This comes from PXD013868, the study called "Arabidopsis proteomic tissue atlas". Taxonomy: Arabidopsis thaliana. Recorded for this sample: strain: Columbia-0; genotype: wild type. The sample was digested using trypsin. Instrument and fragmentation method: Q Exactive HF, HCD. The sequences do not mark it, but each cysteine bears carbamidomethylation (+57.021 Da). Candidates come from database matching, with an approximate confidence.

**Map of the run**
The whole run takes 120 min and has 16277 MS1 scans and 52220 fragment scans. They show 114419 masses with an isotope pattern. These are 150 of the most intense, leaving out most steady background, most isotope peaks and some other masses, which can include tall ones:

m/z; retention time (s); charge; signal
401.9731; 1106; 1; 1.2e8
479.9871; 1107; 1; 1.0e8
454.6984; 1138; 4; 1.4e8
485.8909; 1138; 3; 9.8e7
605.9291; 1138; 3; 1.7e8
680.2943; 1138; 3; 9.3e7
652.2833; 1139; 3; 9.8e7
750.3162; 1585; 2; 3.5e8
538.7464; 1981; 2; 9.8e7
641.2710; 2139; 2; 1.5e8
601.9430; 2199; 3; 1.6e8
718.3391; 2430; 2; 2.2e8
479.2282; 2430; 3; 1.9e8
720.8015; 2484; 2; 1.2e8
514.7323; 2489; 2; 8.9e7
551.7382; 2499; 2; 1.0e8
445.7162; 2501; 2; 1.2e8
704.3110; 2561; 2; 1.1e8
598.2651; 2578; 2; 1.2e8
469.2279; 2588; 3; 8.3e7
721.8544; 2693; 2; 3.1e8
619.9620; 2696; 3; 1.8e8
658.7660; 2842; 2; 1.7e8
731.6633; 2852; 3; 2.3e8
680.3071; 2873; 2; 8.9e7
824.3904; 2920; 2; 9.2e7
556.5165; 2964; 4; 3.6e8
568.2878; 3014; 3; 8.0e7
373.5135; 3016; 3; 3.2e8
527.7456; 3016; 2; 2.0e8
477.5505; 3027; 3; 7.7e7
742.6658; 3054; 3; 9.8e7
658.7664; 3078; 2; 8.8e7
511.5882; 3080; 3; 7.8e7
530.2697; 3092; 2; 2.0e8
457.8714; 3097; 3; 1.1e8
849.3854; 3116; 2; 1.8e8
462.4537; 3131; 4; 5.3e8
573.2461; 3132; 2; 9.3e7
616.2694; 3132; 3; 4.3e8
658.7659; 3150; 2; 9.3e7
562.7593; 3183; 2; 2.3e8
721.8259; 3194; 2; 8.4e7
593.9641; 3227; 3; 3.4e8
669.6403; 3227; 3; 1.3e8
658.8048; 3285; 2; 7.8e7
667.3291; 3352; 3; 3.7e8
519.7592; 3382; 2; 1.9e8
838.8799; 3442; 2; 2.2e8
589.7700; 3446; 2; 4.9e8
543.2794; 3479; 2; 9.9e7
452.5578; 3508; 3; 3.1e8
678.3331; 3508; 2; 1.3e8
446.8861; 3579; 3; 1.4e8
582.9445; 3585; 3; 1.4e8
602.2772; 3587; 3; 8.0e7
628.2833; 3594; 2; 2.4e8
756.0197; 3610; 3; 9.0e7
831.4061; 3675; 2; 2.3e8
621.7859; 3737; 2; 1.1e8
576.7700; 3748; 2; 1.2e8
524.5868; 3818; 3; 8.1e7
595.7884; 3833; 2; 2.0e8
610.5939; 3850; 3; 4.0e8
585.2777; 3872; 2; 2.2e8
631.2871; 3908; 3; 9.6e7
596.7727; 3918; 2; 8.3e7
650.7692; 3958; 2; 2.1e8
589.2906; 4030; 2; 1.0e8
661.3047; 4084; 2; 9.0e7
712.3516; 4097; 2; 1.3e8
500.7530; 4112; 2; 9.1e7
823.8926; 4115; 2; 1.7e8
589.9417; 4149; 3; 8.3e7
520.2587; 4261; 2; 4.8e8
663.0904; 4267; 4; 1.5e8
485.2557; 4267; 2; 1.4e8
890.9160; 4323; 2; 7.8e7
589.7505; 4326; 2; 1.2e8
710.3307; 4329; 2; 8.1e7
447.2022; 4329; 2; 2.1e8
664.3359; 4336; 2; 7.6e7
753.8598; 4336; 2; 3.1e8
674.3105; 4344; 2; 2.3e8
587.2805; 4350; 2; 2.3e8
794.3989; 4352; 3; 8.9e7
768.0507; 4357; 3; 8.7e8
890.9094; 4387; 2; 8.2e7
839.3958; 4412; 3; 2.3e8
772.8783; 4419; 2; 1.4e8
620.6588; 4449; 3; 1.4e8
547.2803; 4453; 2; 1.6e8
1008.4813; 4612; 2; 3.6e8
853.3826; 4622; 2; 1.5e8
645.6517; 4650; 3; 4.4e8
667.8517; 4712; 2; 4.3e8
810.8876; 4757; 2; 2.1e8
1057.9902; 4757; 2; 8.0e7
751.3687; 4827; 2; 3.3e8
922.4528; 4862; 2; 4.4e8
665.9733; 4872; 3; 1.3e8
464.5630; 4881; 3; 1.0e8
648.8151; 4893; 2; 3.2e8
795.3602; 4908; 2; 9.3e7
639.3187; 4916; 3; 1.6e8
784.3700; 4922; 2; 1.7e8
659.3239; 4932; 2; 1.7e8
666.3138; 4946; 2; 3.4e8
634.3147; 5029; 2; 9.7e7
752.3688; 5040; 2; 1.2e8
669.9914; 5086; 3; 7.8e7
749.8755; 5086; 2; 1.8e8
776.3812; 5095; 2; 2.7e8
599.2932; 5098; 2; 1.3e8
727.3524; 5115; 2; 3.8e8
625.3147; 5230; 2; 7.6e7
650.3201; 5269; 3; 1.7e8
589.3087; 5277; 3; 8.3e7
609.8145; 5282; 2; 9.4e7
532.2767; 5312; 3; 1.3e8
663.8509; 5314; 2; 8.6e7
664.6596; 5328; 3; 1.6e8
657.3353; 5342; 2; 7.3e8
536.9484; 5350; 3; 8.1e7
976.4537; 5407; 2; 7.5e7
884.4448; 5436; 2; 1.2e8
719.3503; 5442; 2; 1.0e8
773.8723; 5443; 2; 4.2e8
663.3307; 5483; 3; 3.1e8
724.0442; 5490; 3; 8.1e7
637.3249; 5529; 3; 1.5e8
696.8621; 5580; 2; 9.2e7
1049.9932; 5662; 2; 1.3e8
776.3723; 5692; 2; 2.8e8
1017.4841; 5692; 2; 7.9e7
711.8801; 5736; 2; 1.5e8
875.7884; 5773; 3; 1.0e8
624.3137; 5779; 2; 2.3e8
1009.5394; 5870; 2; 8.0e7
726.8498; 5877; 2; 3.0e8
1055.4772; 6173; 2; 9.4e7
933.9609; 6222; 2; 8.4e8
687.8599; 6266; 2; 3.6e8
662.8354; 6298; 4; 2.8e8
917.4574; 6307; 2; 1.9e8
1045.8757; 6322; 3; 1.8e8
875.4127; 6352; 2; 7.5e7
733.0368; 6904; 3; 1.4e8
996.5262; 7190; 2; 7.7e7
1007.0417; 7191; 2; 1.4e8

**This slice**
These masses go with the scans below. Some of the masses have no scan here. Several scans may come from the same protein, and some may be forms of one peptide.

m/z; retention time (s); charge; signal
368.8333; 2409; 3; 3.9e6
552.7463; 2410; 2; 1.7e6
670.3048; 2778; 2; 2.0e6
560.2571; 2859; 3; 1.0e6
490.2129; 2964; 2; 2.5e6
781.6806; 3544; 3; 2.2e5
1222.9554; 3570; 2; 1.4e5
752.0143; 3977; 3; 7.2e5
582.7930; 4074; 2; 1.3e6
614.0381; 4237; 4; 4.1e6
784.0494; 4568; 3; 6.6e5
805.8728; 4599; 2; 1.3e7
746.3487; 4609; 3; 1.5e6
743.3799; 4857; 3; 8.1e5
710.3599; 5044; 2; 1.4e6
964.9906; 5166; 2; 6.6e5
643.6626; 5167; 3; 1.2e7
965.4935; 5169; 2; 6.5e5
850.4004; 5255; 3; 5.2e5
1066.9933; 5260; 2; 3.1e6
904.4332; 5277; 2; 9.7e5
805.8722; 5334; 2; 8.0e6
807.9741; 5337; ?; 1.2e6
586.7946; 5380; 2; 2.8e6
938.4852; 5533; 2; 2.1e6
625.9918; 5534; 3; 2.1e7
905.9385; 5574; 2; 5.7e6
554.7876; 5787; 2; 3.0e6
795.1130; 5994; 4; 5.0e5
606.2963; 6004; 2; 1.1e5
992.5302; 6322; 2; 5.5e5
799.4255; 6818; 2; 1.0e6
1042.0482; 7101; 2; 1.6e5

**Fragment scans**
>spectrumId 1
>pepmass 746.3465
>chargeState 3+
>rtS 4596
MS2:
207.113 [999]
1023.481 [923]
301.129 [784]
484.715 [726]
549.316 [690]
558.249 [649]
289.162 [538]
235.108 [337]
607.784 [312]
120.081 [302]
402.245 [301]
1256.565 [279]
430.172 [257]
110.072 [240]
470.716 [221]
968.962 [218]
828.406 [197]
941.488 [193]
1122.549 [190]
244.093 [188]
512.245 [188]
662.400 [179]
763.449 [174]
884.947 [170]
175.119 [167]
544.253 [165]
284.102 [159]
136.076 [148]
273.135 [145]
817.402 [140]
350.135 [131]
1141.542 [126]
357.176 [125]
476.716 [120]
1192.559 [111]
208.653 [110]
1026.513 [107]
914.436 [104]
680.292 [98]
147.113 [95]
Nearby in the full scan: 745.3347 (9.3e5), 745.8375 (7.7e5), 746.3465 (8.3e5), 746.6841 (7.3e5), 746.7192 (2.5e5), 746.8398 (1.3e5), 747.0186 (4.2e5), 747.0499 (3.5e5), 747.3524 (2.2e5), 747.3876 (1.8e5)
Peak labels: 147.113 y1 +K | 680.292 y6 | 1023.481 y9 +PFV | 512.245 y9++ | 1122.549 y10 +V | 968.962 y18++ | 301.129 b2 +YH | 430.172 b3 +E | 484.715 b9++ | 558.249 b10++ +F | 607.784 b11++ +V | 273.135 a2 | 110.072 imm H | 120.081 imm F | 136.076 imm Y
Ranking:
1. YHEISGSGHFVPFVEGMTDK, 0.90

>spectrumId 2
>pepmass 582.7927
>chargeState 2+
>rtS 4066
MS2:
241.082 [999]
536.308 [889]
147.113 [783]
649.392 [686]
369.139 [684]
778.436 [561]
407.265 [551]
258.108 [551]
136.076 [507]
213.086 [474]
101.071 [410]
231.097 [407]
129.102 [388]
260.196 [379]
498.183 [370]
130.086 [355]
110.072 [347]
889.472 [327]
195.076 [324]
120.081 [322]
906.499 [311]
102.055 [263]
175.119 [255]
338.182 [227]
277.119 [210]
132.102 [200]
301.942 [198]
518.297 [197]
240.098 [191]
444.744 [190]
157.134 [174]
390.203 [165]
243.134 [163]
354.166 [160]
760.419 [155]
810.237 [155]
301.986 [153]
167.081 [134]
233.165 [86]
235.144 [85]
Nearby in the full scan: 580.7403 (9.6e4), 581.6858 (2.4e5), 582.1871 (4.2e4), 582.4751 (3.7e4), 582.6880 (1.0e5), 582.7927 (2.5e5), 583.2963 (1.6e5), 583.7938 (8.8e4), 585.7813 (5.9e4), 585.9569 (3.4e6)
Peak labels: 147.113 y1 +K | 260.196 y2 +I | 407.265 y3 +F | 536.308 y4 +E | 649.392 y5 +I | 778.436 y6 +E | 906.499 y7 +Q | 129.102 y1-H2O | 130.086 y1-NH3 | 518.297 y4-H2O | 760.419 y6-H2O | 889.472 y7-NH3 | 444.744 y7-H2O++ | 241.082 b2-H2O | 369.139 b3-H2O | 498.183 b4-H2O | 102.055 a1 | 231.097 a2 | 240.098 internal EQ-H2O | 243.134 internal EI | 258.108 internal EQ | 277.119 internal EF | 390.203 internal IEF | 101.071 imm Q | 120.081 imm F
Ranking:
1. EEQEIEFIK, 0.99

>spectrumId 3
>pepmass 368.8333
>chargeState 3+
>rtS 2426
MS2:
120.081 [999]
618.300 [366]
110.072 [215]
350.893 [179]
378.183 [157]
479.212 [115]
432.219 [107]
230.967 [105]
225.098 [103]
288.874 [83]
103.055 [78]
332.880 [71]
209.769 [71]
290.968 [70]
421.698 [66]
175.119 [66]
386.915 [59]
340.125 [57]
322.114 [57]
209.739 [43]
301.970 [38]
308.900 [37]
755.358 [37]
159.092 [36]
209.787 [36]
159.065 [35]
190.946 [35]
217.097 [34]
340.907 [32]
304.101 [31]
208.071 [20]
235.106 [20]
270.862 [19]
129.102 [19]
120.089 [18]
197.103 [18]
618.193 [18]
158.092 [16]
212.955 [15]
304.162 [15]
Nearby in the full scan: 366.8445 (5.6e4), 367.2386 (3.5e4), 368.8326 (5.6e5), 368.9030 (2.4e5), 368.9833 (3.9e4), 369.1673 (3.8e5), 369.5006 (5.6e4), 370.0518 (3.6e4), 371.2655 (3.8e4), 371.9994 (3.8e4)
Peak labels: 175.119 y1 +R | 304.162 y2 +E | 432.219 y3 +Q | 618.300 y4 +W | 755.358 y5 +H | 378.183 y5++ | 421.698 y6++ +S | 479.212 y7++ +D | 158.092 y1-NH3 | 235.106 a2 | 197.103 internal SH-CO | 225.098 internal SH | 322.114 internal DSH-H2O | 340.125 internal DSH | 110.072 imm H | 120.081 imm F | 159.092 imm W
Ranking:
1. FDSHWQER, 0.99

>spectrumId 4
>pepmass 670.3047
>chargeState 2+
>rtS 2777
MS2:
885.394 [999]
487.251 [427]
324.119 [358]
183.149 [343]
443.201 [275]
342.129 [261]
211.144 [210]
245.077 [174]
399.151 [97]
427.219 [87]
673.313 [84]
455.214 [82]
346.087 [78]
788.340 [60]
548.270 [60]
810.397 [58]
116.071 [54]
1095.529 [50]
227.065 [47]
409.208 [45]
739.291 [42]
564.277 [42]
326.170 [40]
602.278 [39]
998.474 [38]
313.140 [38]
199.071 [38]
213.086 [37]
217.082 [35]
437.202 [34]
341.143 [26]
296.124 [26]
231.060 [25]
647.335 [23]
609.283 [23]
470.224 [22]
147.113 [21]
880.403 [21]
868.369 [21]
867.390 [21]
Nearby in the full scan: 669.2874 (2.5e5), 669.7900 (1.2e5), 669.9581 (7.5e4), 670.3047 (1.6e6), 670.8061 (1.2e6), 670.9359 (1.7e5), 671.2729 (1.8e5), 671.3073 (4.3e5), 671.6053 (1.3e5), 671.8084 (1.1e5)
Peak labels: 147.113 y1 +K | 487.251 y4 +PNE | 602.278 y5 +D | 673.313 y6 +A | 788.340 y7 +D | 885.394 y8 +P | 443.201 y8++ | 998.474 y9 +L | 1095.529 y10 +P | 548.270 y10++ | 245.077 b2 +ED | 342.129 b3 +P | 455.214 b4 +L | 470.224 y4-NH3 | 867.390 y8-H2O | 868.369 y8-NH3 | 227.065 b2-H2O | 324.119 b3-H2O | 437.202 b4-H2O | 217.082 a2 | 427.219 a4 | 183.149 internal PL-CO | 211.144 internal PL | 213.086 internal DP | 326.170 internal DPL | 341.143 internal PNE | 399.151 internal PDAD | 609.283 internal PLPDAD
Ranking:
1. EDPLPDADPNEK, 0.99

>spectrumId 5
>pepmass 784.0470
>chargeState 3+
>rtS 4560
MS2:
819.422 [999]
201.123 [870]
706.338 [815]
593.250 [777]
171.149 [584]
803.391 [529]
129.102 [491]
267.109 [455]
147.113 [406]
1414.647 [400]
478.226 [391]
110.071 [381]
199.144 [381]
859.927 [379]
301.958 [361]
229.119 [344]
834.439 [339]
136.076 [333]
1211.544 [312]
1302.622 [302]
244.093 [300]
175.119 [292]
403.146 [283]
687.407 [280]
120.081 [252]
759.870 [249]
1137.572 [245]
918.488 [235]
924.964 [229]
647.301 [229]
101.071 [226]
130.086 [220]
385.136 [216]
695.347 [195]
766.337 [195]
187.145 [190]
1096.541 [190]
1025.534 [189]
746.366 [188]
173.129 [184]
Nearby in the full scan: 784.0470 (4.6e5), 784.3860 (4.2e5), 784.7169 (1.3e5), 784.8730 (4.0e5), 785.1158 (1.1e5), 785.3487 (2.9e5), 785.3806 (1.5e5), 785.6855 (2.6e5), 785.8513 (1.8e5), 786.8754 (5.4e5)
Peak labels: 175.119 y1 +R | 478.226 y4 +SSE | 593.250 y5 +D | 706.338 y6 +L | 819.422 y7 +L | 918.488 y8 +V | 924.964 y16++ | 403.146 b4 | 385.136 b4-H2O | 1414.647 b13-H2O | 101.071 imm Q
Ranking:
1. N(+0.98)GTEVEESKTQDLVLLDSSER, 0.85
2. another sequence or form, 0.15

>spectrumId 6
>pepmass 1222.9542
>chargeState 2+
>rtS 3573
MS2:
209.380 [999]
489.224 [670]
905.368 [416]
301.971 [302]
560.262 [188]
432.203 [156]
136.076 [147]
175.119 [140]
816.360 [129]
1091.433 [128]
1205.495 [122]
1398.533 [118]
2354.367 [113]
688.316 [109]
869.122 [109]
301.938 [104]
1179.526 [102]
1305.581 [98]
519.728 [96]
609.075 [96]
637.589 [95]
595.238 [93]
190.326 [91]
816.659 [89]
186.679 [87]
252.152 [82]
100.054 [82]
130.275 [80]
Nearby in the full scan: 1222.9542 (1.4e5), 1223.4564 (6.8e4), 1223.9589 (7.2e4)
Peak labels: 175.119 y1 +R | 432.203 y3 +PC | 489.224 y4 +G | 560.262 y5 +A | 688.316 y6 +Q | 905.368 y8 +GC | 1091.433 y10 +GE | 1398.533 y12 +FC | 136.076 imm Y
Ranking:
1. YGYCGTTDEFCGEGCQAGPCR, 0.90

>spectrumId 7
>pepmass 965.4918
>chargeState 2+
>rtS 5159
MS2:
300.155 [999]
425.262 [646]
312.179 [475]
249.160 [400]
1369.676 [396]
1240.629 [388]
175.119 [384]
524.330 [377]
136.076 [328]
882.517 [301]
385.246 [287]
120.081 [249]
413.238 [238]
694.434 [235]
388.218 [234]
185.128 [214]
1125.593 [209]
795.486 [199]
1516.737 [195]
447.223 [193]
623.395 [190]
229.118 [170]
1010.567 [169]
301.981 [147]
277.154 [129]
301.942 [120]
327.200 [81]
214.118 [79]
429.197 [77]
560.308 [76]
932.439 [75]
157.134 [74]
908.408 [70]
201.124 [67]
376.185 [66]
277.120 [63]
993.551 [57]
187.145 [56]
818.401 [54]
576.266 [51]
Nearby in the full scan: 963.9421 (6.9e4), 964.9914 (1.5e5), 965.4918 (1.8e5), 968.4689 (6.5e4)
Peak labels: 175.119 y1 +R | 312.179 y2 +H | 425.262 y3 +L | 524.330 y4 +V | 623.395 y5 +V | 694.434 y6 +A | 795.486 y7 +T | 882.517 y8 +S | 1010.567 y9 +Q | 1125.593 y10 +D | 1240.629 y11 +D | 1369.676 y12 +E | 1516.737 y13 +F | 185.128 b2 +AL | 300.155 b3 +D | 413.238 b4 +L | 560.308 b5 +F | 993.551 y9-NH3 | 157.134 a2 | 385.246 a4 | 201.124 internal LD-CO | 229.118 internal LD | 277.120 internal FE | 376.185 internal DLF | 120.081 imm F
Ranking:
1. ALDLFEDDQSTAVVLHR picked at isotope +1, 0.99

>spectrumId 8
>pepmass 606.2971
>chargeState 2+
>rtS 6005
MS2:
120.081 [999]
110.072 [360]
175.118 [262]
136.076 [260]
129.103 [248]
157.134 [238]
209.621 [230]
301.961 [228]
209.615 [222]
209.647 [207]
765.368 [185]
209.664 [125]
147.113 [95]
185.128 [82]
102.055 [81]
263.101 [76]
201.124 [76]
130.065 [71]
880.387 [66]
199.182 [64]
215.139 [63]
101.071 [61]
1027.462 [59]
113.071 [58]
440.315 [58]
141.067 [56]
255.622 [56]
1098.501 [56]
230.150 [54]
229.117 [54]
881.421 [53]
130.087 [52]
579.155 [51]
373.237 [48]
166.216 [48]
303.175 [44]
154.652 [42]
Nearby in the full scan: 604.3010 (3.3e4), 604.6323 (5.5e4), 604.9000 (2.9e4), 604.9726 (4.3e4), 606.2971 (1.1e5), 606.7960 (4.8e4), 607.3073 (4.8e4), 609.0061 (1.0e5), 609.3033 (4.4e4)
Peak labels: -
Ranking: unassigned

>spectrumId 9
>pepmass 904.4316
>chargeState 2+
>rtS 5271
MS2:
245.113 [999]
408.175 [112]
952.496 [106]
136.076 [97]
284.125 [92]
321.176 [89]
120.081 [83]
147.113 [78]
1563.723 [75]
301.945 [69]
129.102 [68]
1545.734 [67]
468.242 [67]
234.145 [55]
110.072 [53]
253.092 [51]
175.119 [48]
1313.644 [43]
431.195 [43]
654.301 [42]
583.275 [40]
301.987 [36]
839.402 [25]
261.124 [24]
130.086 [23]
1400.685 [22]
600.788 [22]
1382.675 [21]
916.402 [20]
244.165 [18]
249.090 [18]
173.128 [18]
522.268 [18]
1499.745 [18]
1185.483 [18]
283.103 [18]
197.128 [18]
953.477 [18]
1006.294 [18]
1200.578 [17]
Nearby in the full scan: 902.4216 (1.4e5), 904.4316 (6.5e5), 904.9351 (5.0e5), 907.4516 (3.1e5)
Peak labels: 245.113 y2 +PE | 408.175 y3 +Y | 839.402 b7 | 952.496 b8 +I | 1200.578 b10 +TM(+15.99) | 600.788 b10++ | 1313.644 b11 +L | 1400.685 b12 +S | 1382.675 b12-H2O | 1499.745 b13-CH4SO | 1545.734 b13-H2O | 249.090 internal TM(+15.99) | 261.124 internal M(+15.99)L | 110.072 imm H | 120.081 imm F | 136.076 imm Y
Ranking:
1. FPQHESLITM(+15.99)LSYPE, 0.90

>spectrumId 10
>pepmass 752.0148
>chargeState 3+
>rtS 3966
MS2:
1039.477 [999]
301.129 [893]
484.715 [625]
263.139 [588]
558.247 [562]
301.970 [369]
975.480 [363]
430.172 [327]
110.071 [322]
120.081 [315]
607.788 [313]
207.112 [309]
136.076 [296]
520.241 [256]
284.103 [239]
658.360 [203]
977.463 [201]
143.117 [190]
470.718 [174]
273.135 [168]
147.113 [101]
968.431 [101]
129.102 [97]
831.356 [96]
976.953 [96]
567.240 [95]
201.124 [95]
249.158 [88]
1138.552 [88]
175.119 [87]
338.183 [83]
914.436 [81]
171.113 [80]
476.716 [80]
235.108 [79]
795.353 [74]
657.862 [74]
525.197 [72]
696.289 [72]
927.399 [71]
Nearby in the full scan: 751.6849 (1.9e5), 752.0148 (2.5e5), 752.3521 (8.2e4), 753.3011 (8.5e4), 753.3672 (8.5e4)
Peak labels: 147.113 y1 +K | 567.240 y5 | 696.289 y6 +E | 795.353 y7 +V | 1039.477 y9 +PF | 520.241 y9++ | 1138.552 y10 +V | 976.953 y18++ | 301.129 b2 +YH | 430.172 b3 +E | 831.356 b8 | 968.431 b9 +H | 484.715 b9++ | 558.247 b10++ +F | 607.788 b11++ +V | 129.102 y1-H2O | 975.480 y9-CH4SO | 273.135 a2 | 201.124 internal IS | 110.071 imm H | 120.081 imm F | 136.076 imm Y | 977.463 y18++ isotope
Ranking:
1. YHEISGSGHFVPFVEGM(+15.99)TDK picked at isotope +1, 0.99

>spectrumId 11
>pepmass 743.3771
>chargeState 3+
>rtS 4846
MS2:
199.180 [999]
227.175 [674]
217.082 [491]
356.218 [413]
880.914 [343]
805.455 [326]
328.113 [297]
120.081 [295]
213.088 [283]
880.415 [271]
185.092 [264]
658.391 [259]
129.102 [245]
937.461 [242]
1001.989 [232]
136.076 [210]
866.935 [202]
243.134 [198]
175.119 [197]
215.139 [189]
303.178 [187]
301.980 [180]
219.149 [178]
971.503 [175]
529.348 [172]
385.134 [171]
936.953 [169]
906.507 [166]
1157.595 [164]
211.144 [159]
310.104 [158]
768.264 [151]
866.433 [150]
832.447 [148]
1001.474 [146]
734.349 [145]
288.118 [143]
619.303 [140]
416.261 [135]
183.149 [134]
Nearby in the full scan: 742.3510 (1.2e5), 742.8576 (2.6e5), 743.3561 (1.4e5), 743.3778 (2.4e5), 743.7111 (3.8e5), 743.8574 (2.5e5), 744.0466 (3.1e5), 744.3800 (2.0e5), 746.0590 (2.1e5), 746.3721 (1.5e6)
Peak labels: 619.303 y5 | 880.415 y16++ | 936.953 y17++ +L | 1001.474 y18++ +E | 227.175 b2 +LL | 356.218 b3 +E | 129.102 y1-H2O | 199.180 a2 | 136.076 imm Y | 880.914 y16++ isotope | 937.461 y17++ isotope
Ranking:
1. LLELGDAAANYHEVLTENQK, 0.60
2. another sequence or form, 0.40

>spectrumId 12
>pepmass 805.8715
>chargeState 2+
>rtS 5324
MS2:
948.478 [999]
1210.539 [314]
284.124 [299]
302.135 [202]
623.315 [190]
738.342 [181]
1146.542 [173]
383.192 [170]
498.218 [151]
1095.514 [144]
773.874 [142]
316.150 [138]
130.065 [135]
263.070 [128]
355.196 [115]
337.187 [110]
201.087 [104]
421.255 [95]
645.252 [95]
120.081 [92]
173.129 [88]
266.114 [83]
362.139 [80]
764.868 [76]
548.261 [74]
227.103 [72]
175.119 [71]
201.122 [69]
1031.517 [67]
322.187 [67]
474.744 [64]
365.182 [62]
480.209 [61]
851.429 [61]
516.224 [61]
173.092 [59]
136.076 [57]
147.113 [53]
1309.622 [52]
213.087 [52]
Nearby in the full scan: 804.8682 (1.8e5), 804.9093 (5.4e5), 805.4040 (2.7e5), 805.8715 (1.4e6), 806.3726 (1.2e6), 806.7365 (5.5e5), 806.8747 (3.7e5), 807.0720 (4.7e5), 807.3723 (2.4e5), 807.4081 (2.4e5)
Peak labels: 175.119 y1 +R | 322.187 y2 +F | 421.255 y3 +V | 623.315 y5 +SD | 738.342 y6 +D | 851.429 y7 +L | 948.478 y8 +P | 474.744 y8++ | 1095.514 y9 +M(+15.99) | 548.261 y9++ | 1210.539 y10 +D | 1309.622 y11 +V | 201.087 b2 +EA | 302.135 b3 +T | 1031.517 y9-CH4SO | 1146.542 y10-CH4SO | 284.124 b3-H2O | 383.192 b4-H2O | 498.218 b5-H2O | 645.252 b6-H2O | 173.092 a2 | 773.874 parent-CH4SO++ | 173.129 internal TV-CO | 201.122 internal TV | 263.070 internal DM(+15.99) | 316.150 internal TVD | 362.139 internal VDM(+15.99) | 120.081 imm F
Ranking:
1. EATVDM(+15.99)PLDSDVFR, 0.99

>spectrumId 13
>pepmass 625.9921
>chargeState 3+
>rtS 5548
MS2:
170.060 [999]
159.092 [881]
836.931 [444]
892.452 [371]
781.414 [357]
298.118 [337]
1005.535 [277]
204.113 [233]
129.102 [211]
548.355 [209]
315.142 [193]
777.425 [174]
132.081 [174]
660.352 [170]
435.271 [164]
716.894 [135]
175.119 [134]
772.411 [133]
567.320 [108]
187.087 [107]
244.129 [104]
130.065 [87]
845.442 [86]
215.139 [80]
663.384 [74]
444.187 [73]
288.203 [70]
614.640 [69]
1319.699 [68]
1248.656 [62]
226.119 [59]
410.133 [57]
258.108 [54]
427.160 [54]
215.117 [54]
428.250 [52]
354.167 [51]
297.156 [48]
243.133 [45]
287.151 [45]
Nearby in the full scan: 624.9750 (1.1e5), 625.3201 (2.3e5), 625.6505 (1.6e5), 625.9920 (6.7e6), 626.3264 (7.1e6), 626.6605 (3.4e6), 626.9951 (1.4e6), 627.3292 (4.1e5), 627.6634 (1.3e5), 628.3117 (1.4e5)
Peak labels: 175.119 y1 +R | 288.203 y2 +I | 435.271 y3 +F | 548.355 y4 +L | 663.384 y5 +D | 777.425 y6 +N | 892.452 y7 +D | 1005.535 y8 +I | 567.320 y9++ +K | 1248.656 y10 +D | 1319.699 y11 +A | 660.352 y11++ | 716.894 y12++ +I | 781.414 y13++ +E | 845.442 y14++ +Q | 315.142 b2 +WQ | 444.187 b3 +E | 772.411 y13-H2O++ | 836.931 y14-NH3++ | 298.118 b2-NH3 | 427.160 b3-NH3 | 287.151 a2 | 215.139 internal EI-CO | 243.133 internal EI | 244.129 internal DK | 258.108 internal QE | 428.250 internal IADK | 159.092 imm W
Ranking:
1. WQEIADKIDNDLFIR, 0.99

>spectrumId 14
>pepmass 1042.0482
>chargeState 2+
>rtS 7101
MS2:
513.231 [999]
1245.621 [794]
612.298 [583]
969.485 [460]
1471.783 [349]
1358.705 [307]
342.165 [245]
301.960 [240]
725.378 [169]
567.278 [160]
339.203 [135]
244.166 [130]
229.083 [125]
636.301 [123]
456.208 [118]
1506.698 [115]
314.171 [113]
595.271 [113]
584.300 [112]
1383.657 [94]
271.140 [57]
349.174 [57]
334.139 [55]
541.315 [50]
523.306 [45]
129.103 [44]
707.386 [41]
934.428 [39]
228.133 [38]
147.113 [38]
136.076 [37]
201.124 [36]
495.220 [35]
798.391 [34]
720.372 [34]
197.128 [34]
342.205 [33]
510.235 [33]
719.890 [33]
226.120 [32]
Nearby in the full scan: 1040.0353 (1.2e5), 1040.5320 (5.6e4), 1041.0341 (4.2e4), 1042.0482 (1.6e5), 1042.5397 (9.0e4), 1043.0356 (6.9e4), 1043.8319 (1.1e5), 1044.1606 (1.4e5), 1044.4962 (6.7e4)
Peak labels: 147.113 y1 +K | 349.174 y3 +SD | 934.428 y8 | 1245.621 y11 +PTI | 1358.705 y12 +I | 1471.783 y13 +I | 229.083 b2 +(+42.01)-GE | 342.165 b3 +L | 456.208 b4 +N | 513.231 b5 +G | 612.298 b6 +V | 725.378 b7 +I | 129.103 y1-H2O | 495.220 b5-H2O | 595.271 b6-NH3 | 314.171 a3 | 584.300 a6 | 228.133 internal LN | 271.140 internal NGV
Ranking:
1. (+42.01)-GELNGVIIPTIDLEEVSDK, 0.99

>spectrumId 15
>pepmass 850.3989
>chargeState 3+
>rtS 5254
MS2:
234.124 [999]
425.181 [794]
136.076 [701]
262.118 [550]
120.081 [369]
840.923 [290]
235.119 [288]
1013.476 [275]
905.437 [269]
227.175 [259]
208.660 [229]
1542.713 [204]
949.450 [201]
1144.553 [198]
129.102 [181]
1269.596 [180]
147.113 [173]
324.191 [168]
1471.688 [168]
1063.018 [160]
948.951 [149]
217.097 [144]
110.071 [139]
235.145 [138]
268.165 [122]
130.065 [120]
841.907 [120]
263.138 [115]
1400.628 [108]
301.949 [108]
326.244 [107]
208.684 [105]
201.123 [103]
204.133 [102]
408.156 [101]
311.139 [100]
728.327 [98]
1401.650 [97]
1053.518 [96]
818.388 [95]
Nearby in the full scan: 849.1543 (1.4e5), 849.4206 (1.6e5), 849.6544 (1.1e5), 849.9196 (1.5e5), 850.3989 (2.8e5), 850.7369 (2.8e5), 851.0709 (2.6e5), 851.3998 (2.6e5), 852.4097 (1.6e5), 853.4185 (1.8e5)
Peak labels: 147.113 y1 +K | 1053.518 y8 | 1269.596 y10 +TD | 1400.628 y11 +M | 1471.688 y12 +A | 1542.713 y13 +A | 905.437 y16++ +PAV | 948.951 y17++ +S | 1013.476 y18++ +E | 1063.018 y19++ +V | 1144.553 y20++ +Y | 262.118 b2 +NF | 425.181 b3 +Y | 129.102 y1-H2O | 408.156 b3-NH3 | 234.124 a2 | 235.145 internal YV-CO | 263.138 internal YV | 268.165 internal PAV | 311.139 internal FY | 120.081 imm F | 136.076 imm Y | 949.450 y17++ isotope
Ranking:
1. NFYVESPAVAAMTDTEVEEYRK, 0.99

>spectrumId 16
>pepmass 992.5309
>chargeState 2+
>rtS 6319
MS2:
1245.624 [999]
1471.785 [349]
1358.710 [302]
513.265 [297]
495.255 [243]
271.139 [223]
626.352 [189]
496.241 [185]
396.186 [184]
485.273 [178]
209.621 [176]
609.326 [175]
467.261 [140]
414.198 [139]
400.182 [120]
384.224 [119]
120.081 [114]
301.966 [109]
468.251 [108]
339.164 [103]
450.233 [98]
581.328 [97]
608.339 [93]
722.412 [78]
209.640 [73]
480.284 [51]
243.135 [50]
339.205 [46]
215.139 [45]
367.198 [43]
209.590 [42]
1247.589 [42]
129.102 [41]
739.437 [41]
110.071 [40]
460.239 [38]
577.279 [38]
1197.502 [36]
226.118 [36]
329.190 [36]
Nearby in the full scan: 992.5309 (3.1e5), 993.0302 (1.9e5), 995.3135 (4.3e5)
Against scan 14, the neutral mass is about 99.03 Da lighter. Shared peaks include that scan's y11, y12 and y13. Shifted by that mass: scan 14's b3 to 243.135 (b2 here), b5 to 414.198 (b4 here), b6 to 513.265 (b5 here), b7 to 626.352 (b6 here).
Peak labels: 577.279 y5 | 1245.624 y11 | 1358.710 y12 +I | 1471.785 y13 +I | 243.135 b2 +EL | 414.198 b4 +NG | 513.265 b5 +V | 626.352 b6 +I | 739.437 b7 +I | 129.102 y1-H2O | 339.164 b3-H2O | 396.186 b4-H2O | 495.255 b5-H2O | 496.241 b5-NH3 | 608.339 b6-H2O | 609.326 b6-NH3 | 722.412 b7-NH3 | 215.139 a2 | 485.273 a5 | 271.139 internal NGV | 384.224 internal LNGV
Ranking:
1. ELNGVIIPTIDLEEVSDK, 0.90

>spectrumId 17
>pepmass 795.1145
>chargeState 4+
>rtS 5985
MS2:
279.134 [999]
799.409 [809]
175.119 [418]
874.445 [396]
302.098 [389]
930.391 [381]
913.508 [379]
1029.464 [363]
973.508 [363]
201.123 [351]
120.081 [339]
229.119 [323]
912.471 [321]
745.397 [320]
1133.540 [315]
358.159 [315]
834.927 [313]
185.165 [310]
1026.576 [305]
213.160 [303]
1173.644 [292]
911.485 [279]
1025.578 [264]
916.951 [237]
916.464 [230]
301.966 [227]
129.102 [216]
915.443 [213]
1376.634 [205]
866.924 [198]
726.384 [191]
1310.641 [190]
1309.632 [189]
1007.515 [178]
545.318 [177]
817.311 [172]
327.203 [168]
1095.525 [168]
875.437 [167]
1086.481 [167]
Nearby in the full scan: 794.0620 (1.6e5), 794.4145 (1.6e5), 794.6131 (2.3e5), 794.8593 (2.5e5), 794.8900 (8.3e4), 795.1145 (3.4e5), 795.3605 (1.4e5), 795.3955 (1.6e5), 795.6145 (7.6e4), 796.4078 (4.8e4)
Peak labels: 175.119 y1 +R | 1007.515 y8 | 799.409 y13++ | 834.927 y14++ +A | 817.311 b7 | 930.391 b8 +L | 1029.464 b9 +V | 1086.481 b10 +G | 120.081 imm F
Ranking:
1. DSENHFSLVGCTCAPAFQFEDFELAKR picked at isotope +2, 0.90

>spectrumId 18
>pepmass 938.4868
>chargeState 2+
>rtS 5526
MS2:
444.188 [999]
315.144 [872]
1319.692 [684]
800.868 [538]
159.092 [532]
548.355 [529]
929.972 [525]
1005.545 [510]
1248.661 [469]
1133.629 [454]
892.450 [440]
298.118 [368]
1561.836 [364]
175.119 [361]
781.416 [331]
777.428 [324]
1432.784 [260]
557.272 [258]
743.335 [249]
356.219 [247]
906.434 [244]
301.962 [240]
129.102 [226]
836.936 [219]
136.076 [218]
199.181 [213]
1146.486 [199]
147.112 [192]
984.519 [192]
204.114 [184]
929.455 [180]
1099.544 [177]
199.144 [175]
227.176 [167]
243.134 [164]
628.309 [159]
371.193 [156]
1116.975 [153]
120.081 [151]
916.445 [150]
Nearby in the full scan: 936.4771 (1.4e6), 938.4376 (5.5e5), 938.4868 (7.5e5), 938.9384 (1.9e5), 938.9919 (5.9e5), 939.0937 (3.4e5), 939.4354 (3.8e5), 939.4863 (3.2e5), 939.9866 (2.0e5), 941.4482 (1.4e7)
The same neutral mass as scan 13, in a different charge state and at about the same time. Recurring here: that scan's y1, y4, y6, y7, y8, y10, y11 and y13++.
Peak labels: 175.119 y1 +R | 548.355 y4 +LFI | 777.428 y6 +ND | 892.450 y7 +D | 1005.545 y8 +I | 1133.629 y9 +K | 1248.661 y10 +D | 1319.692 y11 +A | 1432.784 y12 +I | 1561.836 y13 +E | 781.416 y13++ | 315.144 b2 +WQ | 444.188 b3 +E | 557.272 b4 +I | 628.309 b5 +A | 743.335 b6 +D | 984.519 b8 +KI | 1099.544 b9 +D | 836.936 y14-NH3++ | 298.118 b2-NH3 | 929.972 parent-NH3++ | 243.134 internal EI | 371.193 internal QEI | 120.081 imm F | 159.092 imm W
Ranking:
1. WQEIADKIDNDLFIR, 0.99

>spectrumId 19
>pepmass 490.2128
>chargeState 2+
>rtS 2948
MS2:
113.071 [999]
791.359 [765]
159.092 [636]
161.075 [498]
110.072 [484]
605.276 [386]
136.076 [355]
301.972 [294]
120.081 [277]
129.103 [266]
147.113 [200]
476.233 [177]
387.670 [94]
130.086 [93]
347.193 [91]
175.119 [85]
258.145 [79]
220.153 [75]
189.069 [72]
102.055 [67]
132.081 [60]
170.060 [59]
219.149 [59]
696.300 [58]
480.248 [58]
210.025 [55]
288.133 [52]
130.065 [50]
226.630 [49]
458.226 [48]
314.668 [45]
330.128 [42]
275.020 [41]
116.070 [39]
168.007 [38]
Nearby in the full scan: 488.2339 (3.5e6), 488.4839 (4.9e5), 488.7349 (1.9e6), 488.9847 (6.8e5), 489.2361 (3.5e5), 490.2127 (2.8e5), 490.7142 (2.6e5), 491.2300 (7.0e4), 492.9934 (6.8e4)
Peak labels: 147.113 y1 +K | 347.193 y3 +AE | 476.233 y4 +E | 605.276 y5 +E | 791.359 y6 +W | 189.069 b2 +GM | 129.103 y1-H2O | 130.086 y1-NH3 | 258.145 y2-H2O | 458.226 y4-H2O | 387.670 y6-NH3++ | 161.075 a2 | 330.128 internal EEA | 102.055 imm E | 159.092 imm W
Ranking:
1. GMWEEAEK, 0.99

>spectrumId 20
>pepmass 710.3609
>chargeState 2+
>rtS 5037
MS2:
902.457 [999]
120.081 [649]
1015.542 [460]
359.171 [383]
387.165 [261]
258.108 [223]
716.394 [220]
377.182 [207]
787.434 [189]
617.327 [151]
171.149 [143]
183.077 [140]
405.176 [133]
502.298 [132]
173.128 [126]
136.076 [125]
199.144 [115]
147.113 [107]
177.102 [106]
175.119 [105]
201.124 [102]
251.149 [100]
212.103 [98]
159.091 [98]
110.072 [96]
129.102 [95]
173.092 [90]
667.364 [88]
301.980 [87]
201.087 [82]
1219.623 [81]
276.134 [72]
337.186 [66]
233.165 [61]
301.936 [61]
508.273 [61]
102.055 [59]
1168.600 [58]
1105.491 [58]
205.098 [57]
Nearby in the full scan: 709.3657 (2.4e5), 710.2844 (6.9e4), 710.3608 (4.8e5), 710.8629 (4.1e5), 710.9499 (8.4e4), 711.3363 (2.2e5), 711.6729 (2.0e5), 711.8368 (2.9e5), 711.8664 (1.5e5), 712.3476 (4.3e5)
Peak labels: 175.119 y1 +R | 502.298 y4 +EVV | 617.327 y5 +D | 716.394 y6 +V | 787.434 y7 +A | 902.457 y8 +N(+0.98) | 1015.542 y9 +L | 508.273 y9++ | 1219.623 y11 +GF | 201.087 b2 +EA | 258.108 b3 +G | 405.176 b4 +F | 183.077 b2-H2O | 387.165 b4-H2O | 102.055 a1 | 173.092 a2 | 377.182 a4 | 171.149 internal VV-CO | 177.102 internal GF-CO | 199.144 internal VV | 205.098 internal GF | 276.134 internal AGF | 120.081 imm F
Ranking:
1. EAGFLN(+0.98)AVDEVVR, 0.99

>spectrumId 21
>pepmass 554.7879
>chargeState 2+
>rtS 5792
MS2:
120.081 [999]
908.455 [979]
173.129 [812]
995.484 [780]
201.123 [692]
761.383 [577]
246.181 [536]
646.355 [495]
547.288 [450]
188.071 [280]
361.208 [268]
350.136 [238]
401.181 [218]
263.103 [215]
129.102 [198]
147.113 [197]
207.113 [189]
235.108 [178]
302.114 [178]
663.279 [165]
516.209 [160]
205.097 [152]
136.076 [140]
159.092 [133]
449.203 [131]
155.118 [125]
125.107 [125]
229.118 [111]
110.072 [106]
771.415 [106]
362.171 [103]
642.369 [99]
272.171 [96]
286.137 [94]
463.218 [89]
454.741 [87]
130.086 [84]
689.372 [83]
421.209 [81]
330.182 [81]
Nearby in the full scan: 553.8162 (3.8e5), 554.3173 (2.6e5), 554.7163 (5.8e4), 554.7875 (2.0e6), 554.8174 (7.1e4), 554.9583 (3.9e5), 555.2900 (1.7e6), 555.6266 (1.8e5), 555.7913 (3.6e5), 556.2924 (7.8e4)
Peak labels: 147.113 y1 +K | 246.181 y2 +V | 361.208 y3 +D | 547.288 y4 +W | 646.355 y5 +V | 761.383 y6 +D | 908.455 y7 +F | 995.484 y8 +S | 201.123 b2 +LS | 463.218 b4 +FD | 129.102 y1-H2O | 130.086 y1-NH3 | 330.182 b3-H2O | 173.129 a2 | 207.113 internal SF-CO | 235.108 internal SF | 263.103 internal FD | 302.114 internal WD | 350.136 internal SFD | 362.171 internal FDV | 401.181 internal DVW | 449.203 internal SFDV | 516.209 internal DVWD | 120.081 imm F | 159.092 imm W
Ranking:
1. LSFDVWDVK, 0.99

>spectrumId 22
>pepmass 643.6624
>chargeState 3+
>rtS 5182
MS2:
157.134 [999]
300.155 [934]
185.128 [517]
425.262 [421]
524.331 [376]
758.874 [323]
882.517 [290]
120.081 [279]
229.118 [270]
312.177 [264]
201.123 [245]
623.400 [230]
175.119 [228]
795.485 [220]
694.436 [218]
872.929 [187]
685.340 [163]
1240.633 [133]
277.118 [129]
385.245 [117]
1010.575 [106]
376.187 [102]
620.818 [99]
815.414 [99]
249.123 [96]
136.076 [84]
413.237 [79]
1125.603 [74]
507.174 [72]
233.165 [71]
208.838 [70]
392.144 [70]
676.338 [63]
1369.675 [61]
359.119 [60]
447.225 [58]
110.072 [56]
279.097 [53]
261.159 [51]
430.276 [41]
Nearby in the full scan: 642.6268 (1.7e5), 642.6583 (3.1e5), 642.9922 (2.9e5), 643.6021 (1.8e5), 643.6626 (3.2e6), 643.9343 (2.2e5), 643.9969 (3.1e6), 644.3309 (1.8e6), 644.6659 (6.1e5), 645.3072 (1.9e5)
Peak labels: 175.119 y1 +R | 312.177 y2 +H | 425.262 y3 +L | 524.331 y4 +V | 623.400 y5 +V | 694.436 y6 +A | 795.485 y7 +T | 882.517 y8 +S | 1010.575 y9 +Q | 1125.603 y10 +D | 1240.633 y11 +D | 620.818 y11++ | 1369.675 y12 +E | 685.340 y12++ | 758.874 y13++ +F | 815.414 y14++ +L | 872.929 y15++ +D | 185.128 b2 +AL | 300.155 b3 +D | 413.237 b4 +L | 676.338 y12-H2O++ | 157.134 a2 | 385.245 a4 | 201.123 internal LD-CO | 229.118 internal LD | 233.165 internal LF-CO | 249.123 internal FE-CO | 261.159 internal LF | 277.118 internal FE | 359.119 internal DDQ | 376.187 internal DLF | 392.144 internal FED | 507.174 internal FEDD | 110.072 imm H | 120.081 imm F
Ranking:
1. ALDLFEDDQSTAVVLHR, 0.99

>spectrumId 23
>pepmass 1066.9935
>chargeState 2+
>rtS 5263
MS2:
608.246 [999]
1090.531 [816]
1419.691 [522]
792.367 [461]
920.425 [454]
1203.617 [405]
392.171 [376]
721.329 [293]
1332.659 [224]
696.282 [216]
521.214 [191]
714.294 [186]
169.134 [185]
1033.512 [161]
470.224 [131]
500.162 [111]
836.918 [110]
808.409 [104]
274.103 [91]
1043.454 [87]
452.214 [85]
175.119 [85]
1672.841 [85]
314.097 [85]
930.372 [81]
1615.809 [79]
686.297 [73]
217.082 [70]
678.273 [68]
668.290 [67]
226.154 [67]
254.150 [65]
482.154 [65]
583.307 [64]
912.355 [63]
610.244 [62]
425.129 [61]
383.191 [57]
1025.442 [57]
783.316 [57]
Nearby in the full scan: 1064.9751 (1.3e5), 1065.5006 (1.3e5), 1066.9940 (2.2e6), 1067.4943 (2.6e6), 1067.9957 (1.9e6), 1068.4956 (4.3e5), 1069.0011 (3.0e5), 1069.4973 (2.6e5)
Peak labels: 175.119 y1 +R | 392.171 y3 +GC | 521.214 y4 +E | 608.246 y5 +S | 721.329 y6 +I | 792.367 y7 +A | 920.425 y8 +Q | 1033.512 y9 +L | 1090.531 y10 +G | 1203.617 y11 +L | 1332.659 y12 +E | 1419.691 y13 +S | 1615.809 y15 +PV | 808.409 y15++ | 1672.841 y16 +G | 836.918 y16++ | 714.294 b7 | 930.372 b9 +SE | 1043.454 b10 +L | 314.097 b3-H2O | 500.162 b5-H2O | 696.282 b7-H2O | 783.316 b8-H2O | 912.355 b9-H2O | 1025.442 b10-H2O | 217.082 a2 | 686.297 a7 | 254.150 internal GPV | 274.103 internal SEG | 383.191 internal EGPV | 583.307 internal PVSELG
Ranking:
1. EDSEGPVSELGLQAISEGCR, 0.99

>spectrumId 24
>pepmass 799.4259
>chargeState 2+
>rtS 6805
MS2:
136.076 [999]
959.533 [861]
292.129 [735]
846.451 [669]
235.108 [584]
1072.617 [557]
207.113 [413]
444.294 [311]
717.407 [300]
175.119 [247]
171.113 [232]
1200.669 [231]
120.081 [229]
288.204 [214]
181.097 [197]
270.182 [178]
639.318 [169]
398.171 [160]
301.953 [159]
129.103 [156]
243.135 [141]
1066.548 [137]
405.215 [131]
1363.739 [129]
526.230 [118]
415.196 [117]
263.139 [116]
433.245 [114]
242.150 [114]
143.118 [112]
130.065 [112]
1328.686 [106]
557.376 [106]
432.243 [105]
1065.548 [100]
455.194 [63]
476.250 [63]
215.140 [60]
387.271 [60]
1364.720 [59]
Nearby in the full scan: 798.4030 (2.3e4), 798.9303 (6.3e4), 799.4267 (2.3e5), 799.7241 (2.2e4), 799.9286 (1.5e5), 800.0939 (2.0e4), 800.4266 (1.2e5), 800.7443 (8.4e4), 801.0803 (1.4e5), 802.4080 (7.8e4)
Peak labels: 175.119 y1 +R | 288.204 y2 +I | 387.271 y3 +V | 444.294 y4 +G | 557.376 y5 +L | 717.407 y6 +C | 846.451 y7 +E | 959.533 y8 +L | 1072.617 y9 +L | 1200.669 y10 +Q | 1363.739 y11 +Y | 235.108 b2 +AY | 398.171 b3 +Y | 526.230 b4 +Q | 639.318 b5 +L | 207.113 a2 | 215.140 internal LE-CO | 242.150 internal QL | 243.135 internal LE | 292.129 internal YQ | 405.215 internal YQL | 455.194 internal YYQ | 136.076 imm Y
Ranking:
1. AYYQLLECLGVIR, 0.99
Another precursor seems to contribute: AVVYVYELIDGEVK, 2+, precursor 798.93. Ions: 171.113 b2 | 270.182 b3 | 432.243 y4 | 433.245 b4 | 1065.548 y9

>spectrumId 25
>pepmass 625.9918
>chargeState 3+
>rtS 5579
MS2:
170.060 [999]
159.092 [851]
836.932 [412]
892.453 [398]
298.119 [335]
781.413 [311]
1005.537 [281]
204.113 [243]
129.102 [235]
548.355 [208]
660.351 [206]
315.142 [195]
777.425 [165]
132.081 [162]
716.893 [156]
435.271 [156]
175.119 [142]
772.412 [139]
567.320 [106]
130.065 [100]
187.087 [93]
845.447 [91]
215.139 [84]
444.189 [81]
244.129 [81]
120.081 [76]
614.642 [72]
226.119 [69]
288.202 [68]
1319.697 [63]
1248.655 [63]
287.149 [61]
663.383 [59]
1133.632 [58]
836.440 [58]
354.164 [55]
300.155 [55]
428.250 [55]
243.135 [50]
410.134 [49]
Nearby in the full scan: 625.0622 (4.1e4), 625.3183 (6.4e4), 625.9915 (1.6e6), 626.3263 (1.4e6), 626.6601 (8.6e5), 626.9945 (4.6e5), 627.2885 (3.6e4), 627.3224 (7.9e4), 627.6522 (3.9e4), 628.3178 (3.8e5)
The same precursor as scan 13. Recurring here: that scan's y8, y9++, y10, y11, y11++, y12++, y13++ and y14++.
Peak labels: 175.119 y1 +R | 288.202 y2 +I | 435.271 y3 +F | 548.355 y4 +L | 663.383 y5 +D | 777.425 y6 +N | 892.453 y7 +D | 1005.537 y8 +I | 1133.632 y9 +K | 567.320 y9++ | 1248.655 y10 +D | 1319.697 y11 +A | 660.351 y11++ | 716.893 y12++ +I | 781.413 y13++ +E | 845.447 y14++ +Q | 315.142 b2 +WQ | 444.189 b3 +E | 772.412 y13-H2O++ | 836.440 y14-H2O++ | 836.932 y14-NH3++ | 298.119 b2-NH3 | 287.149 a2 | 215.139 internal EI-CO | 243.135 internal EI | 244.129 internal DK | 300.155 internal IAD | 428.250 internal IADK | 120.081 imm F | 159.092 imm W
Ranking:
1. WQEIADKIDNDLFIR, 0.99

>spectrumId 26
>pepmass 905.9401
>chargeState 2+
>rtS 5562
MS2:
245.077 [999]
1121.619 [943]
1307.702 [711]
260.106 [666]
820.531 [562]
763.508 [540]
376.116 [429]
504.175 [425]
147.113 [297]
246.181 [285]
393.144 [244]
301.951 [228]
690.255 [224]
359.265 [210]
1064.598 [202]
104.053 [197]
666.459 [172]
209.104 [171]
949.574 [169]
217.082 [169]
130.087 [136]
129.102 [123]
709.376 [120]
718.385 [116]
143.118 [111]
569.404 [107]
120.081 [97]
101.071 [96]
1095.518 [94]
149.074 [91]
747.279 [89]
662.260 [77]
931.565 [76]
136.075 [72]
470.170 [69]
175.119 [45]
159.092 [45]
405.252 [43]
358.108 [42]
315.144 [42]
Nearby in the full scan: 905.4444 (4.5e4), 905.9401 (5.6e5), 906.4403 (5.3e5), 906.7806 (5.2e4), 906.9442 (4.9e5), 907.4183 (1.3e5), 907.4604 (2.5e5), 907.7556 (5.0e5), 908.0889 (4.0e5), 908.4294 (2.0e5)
Peak labels: 147.113 y1 +K | 246.181 y2 +V | 359.265 y3 +L | 569.404 y5 +PL | 666.459 y6 +P | 763.508 y7 +P | 820.531 y8 +G | 949.574 y9 +E | 1064.598 y10 +D | 1121.619 y11 +G | 1307.702 y12 +W | 718.385 y13++ +Q | 245.077 b2 +DE | 376.116 b3 +M | 504.175 b4 +Q | 690.255 b5 +W | 747.279 b6 +G | 129.102 y1-H2O | 130.087 y1-NH3 | 931.565 y9-H2O | 709.376 y13-H2O++ | 358.108 b3-H2O | 217.082 a2 | 662.260 a5 | 260.106 internal MQ | 315.144 internal QW | 405.252 internal PPPL | 101.071 imm Q | 104.053 imm M | 159.092 imm W
Ranking:
1. DEMQWGDEGPPPLLVK, 0.99

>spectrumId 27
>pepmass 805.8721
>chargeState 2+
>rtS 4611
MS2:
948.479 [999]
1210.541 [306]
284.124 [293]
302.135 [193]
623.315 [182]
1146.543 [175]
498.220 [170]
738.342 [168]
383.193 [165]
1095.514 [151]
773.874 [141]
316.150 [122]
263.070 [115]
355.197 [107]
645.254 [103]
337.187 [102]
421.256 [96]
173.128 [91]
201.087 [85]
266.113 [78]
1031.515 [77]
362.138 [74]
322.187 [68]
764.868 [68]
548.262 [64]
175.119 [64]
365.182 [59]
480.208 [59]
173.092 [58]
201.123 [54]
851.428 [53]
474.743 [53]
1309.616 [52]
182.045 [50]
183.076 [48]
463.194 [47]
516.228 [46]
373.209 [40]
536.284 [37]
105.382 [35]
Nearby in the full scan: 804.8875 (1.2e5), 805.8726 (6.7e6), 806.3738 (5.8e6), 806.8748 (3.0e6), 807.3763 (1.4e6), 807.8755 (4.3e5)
The same precursor as scan 12, but 12 min earlier. Recurring here: that scan's y6, y7, y8, y8++, y9, y9++, y10 and y11.
Peak labels: 175.119 y1 +R | 322.187 y2 +F | 421.256 y3 +V | 536.284 y4 +D | 623.315 y5 +S | 738.342 y6 +D | 851.428 y7 +L | 948.479 y8 +P | 474.743 y8++ | 1095.514 y9 +M(+15.99) | 548.262 y9++ | 1210.541 y10 +D | 1309.616 y11 +V | 201.087 b2 +EA | 302.135 b3 +T | 516.228 b5 +VD | 1031.515 y9-CH4SO | 1146.543 y10-CH4SO | 183.076 b2-H2O | 284.124 b3-H2O | 383.193 b4-H2O | 498.220 b5-H2O | 645.254 b6-H2O | 173.092 a2 | 773.874 parent-CH4SO++ | 173.128 internal TV-CO | 201.123 internal TV | 263.070 internal DM(+15.99) | 316.150 internal TVD | 362.138 internal VDM(+15.99)
Ranking:
1. EATVDM(+15.99)PLDSDVFR, 0.99

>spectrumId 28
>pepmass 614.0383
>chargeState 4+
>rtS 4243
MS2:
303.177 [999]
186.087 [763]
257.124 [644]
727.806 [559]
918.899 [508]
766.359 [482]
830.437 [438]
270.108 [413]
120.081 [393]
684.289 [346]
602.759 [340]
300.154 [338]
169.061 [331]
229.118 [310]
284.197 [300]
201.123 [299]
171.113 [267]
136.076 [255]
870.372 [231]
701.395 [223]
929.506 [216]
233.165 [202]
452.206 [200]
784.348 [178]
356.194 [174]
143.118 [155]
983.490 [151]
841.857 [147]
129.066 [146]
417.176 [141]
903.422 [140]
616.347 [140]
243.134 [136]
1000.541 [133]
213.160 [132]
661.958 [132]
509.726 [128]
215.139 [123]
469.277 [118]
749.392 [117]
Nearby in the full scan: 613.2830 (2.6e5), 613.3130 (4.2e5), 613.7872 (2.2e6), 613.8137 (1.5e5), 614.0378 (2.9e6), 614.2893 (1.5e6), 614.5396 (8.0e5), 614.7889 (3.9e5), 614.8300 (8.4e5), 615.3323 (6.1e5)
Peak labels: 303.177 y2 +QR | 766.359 y6 | 903.422 y7 +H | 509.726 y8++ +D | 602.759 y10++ +AD | 684.289 y11++ +Y | 727.806 y12++ +S | 784.348 y13++ +L | 841.857 y14++ +D | 870.372 y15++ +G | 918.899 y16++ +P | 661.958 y17+++ +F | 186.087 b2 +GQ | 257.124 b3 +A | 356.194 b4 +V | 469.277 b5 +L | 616.347 b6 +F | 169.061 b2-NH3 | 143.118 internal AV-CO | 171.113 internal AV | 201.123 internal LS | 213.160 internal VL | 270.108 internal PGD | 284.197 internal AVL | 417.176 internal FPGD | 120.081 imm F | 136.076 imm Y
Ranking:
1. GQAVLFPGDLSYADDHPNHDQR picked at isotope +1, 0.90
Another precursor seems to contribute: DLAVEGNEIIR, 2+, precursor 614.83. Ions: 229.118 b2 | 300.154 b3 | 701.395 y6 | 830.437 y7 | 929.506 y8 | 1000.541 y9

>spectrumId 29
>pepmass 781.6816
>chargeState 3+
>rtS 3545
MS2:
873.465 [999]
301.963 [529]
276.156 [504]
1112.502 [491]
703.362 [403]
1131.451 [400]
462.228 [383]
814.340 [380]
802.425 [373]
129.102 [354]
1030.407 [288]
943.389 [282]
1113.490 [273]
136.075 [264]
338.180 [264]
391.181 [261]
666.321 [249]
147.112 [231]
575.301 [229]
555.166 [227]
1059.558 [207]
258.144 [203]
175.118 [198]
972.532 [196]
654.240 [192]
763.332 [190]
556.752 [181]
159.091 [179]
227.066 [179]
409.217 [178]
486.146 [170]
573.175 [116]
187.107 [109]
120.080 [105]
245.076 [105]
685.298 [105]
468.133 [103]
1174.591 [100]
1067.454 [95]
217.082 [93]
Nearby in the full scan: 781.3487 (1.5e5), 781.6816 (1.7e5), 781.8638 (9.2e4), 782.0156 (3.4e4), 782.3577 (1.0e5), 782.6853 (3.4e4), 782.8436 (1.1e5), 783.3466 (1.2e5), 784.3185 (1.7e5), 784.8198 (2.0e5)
Peak labels: 175.118 y1 +R | 338.180 y2 +Y | 409.217 y3 +A | 685.298 y5 +M(+15.99)E | 814.340 y6 +E | 943.389 y7 +E | 1030.407 y8 +S | 1131.451 y9 +T | 1112.502 b9 | 556.752 b9++ | 1067.454 y9-CH4SO | 136.075 imm Y
Ranking:
1. KYNVNYTNDVTSEEM(+15.99)EAYR picked at isotope +1, 0.99

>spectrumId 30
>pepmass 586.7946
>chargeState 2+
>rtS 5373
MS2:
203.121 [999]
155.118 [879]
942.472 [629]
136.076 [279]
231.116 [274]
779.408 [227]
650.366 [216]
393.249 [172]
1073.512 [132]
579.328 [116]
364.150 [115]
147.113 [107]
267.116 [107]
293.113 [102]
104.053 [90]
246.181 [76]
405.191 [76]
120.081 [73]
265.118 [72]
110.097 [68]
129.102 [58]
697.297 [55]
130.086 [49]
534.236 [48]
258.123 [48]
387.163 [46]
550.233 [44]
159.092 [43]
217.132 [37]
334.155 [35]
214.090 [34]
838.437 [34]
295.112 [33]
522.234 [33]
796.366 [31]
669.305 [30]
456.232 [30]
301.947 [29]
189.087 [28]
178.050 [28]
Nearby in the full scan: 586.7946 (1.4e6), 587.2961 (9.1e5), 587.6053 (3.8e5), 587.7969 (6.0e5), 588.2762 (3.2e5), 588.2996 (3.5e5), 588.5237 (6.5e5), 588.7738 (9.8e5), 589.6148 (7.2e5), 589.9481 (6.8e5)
Peak labels: 147.113 y1 +K | 246.181 y2 +V | 393.249 y3 +F | 579.328 y4 +W | 650.366 y5 +A | 779.408 y6 +E | 942.472 y7 +Y | 1073.512 y8 +M | 231.116 b2 +VM | 129.102 y1-H2O | 130.086 y1-NH3 | 203.121 a2 | 258.123 internal AW | 265.118 internal YE-CO | 267.116 internal MY-CO | 293.113 internal YE | 295.112 internal MY | 334.155 internal WF | 364.150 internal YEA | 387.163 internal EAW | 405.191 internal AWF | 534.236 internal EAWF | 550.233 internal YEAW | 104.053 imm M | 120.081 imm F | 136.076 imm Y | 159.092 imm W
Ranking:
1. VMYEAWFVK, 0.99

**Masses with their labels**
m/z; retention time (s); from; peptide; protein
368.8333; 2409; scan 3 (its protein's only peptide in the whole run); FDSHWQER; SE (rests on one peptide)
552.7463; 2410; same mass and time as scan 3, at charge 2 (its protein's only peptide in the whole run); FDSHWQER; SE (rests on one peptide)
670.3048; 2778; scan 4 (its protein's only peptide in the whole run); EDPLPDADPNEK; SMP2 (rests on one peptide)
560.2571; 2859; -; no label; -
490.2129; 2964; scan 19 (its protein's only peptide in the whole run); GMWEEAEK; ER membrane protein complex subunit 2 (A0A7G2EFN1) (rests on one peptide)
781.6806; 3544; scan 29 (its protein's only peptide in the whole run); KYNVNYTNDVTSEEM(+15.99)EAYR picked at isotope +1; SMP2 (rests on one peptide)
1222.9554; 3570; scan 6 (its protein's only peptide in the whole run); YGYCGTTDEFCGEGCQAGPCR; CHI (rests on one peptide)
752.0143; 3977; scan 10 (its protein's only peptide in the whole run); YHEISGSGHFVPFVEGM(+15.99)TDK picked at isotope +1; Alpha/beta-Hydrolases superfamily protein (A0A1I9LMU3) (rests on one peptide)
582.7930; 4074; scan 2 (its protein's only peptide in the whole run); EEQEIEFIK; FH7 (rests on one peptide)
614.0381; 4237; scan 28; GQAVLFPGDLSYADDHPNHDQR picked at isotope +1; PAP25
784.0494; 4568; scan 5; N(+0.98)GTEVEESKTQDLVLLDSSER; At3g46220
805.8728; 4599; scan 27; EATVDM(+15.99)PLDSDVFR; PAP10
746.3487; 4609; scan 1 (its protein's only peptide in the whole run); YHEISGSGHFVPFVEGMTDK; Alpha/beta-Hydrolases superfamily protein (A0A1I9LMU3) (rests on one peptide)
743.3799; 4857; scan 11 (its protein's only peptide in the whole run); LLELGDAAANYHEVLTENQK (uncertain); KIN14O, if the peptide is right (rests on one peptide)
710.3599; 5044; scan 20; EAGFLN(+0.98)AVDEVVR; GSH1
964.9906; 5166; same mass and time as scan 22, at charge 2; ALDLFEDDQSTAVVLHR; At3g46220
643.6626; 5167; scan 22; ALDLFEDDQSTAVVLHR; At3g46220
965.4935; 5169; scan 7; ALDLFEDDQSTAVVLHR picked at isotope +1; At3g46220
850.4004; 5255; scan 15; NFYVESPAVAAMTDTEVEEYRK; RH20
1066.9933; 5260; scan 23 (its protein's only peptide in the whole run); EDSEGPVSELGLQAISEGCR; At5g49980 (rests on one peptide)
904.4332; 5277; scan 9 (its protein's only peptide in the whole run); FPQHESLITM(+15.99)LSYPE; F14D16.29 (Q9LMB4) (rests on one peptide)
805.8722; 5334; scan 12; EATVDM(+15.99)PLDSDVFR; PAP10
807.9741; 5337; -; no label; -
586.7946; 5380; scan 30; VMYEAWFVK; PAP10
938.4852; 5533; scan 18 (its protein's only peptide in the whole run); WQEIADKIDNDLFIR; At1g30710 (or a close relative) (rests on one peptide)
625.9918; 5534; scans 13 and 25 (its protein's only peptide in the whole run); WQEIADKIDNDLFIR; At1g30710 (or a close relative) (rests on one peptide)
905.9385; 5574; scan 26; DEMQWGDEGPPPLLVK; PYRD
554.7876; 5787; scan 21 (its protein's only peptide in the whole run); LSFDVWDVK; At4g12980 (rests on one peptide)
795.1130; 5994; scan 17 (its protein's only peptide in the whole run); DSENHFSLVGCTCAPAFQFEDFELAKR picked at isotope +2; F14D16.29 (Q9LMB4) (rests on one peptide)
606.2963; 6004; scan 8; no label; -
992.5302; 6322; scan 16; ELNGVIIPTIDLEEVSDK; DAO1
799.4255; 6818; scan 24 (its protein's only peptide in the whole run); AYYQLLECLGVIR; SIA1 (rests on one peptide)
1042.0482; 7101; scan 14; (+42.01)-GELNGVIIPTIDLEEVSDK; DAO1

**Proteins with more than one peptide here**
- Scans 4 and 29: 2 peptides of Pre-mRNA-splicing factor SLU7-B (SMP2, O23174). These scans cover residues 267-278 and 503-521 of its 536 residues.
- Scans 5, 7 and 22: 2 peptides of E3 UFM1-protein ligase 1 homolog (At3g46220, Q9LX73). These scans cover residues 566-582 and 608-628 of its 804 residues.
- Scans 9 and 17: 2 peptides of F14D16.29 (Q9LMB4). These scans cover residues 150-176 and 183-197 of its 197 residues.
- Scans 12, 27 and 30: 2 peptides of Purple acid phosphatase 10 (PAP10, Q9SIV9). These scans cover residues 38-51 and 337-345 of its 468 residues.
- Scans 14 and 16: 2 peptides of 2-oxoglutarate-dependent dioxygenase DAO (DAO1, Q9XI75). These scans cover residues 2-20 of its 308 residues.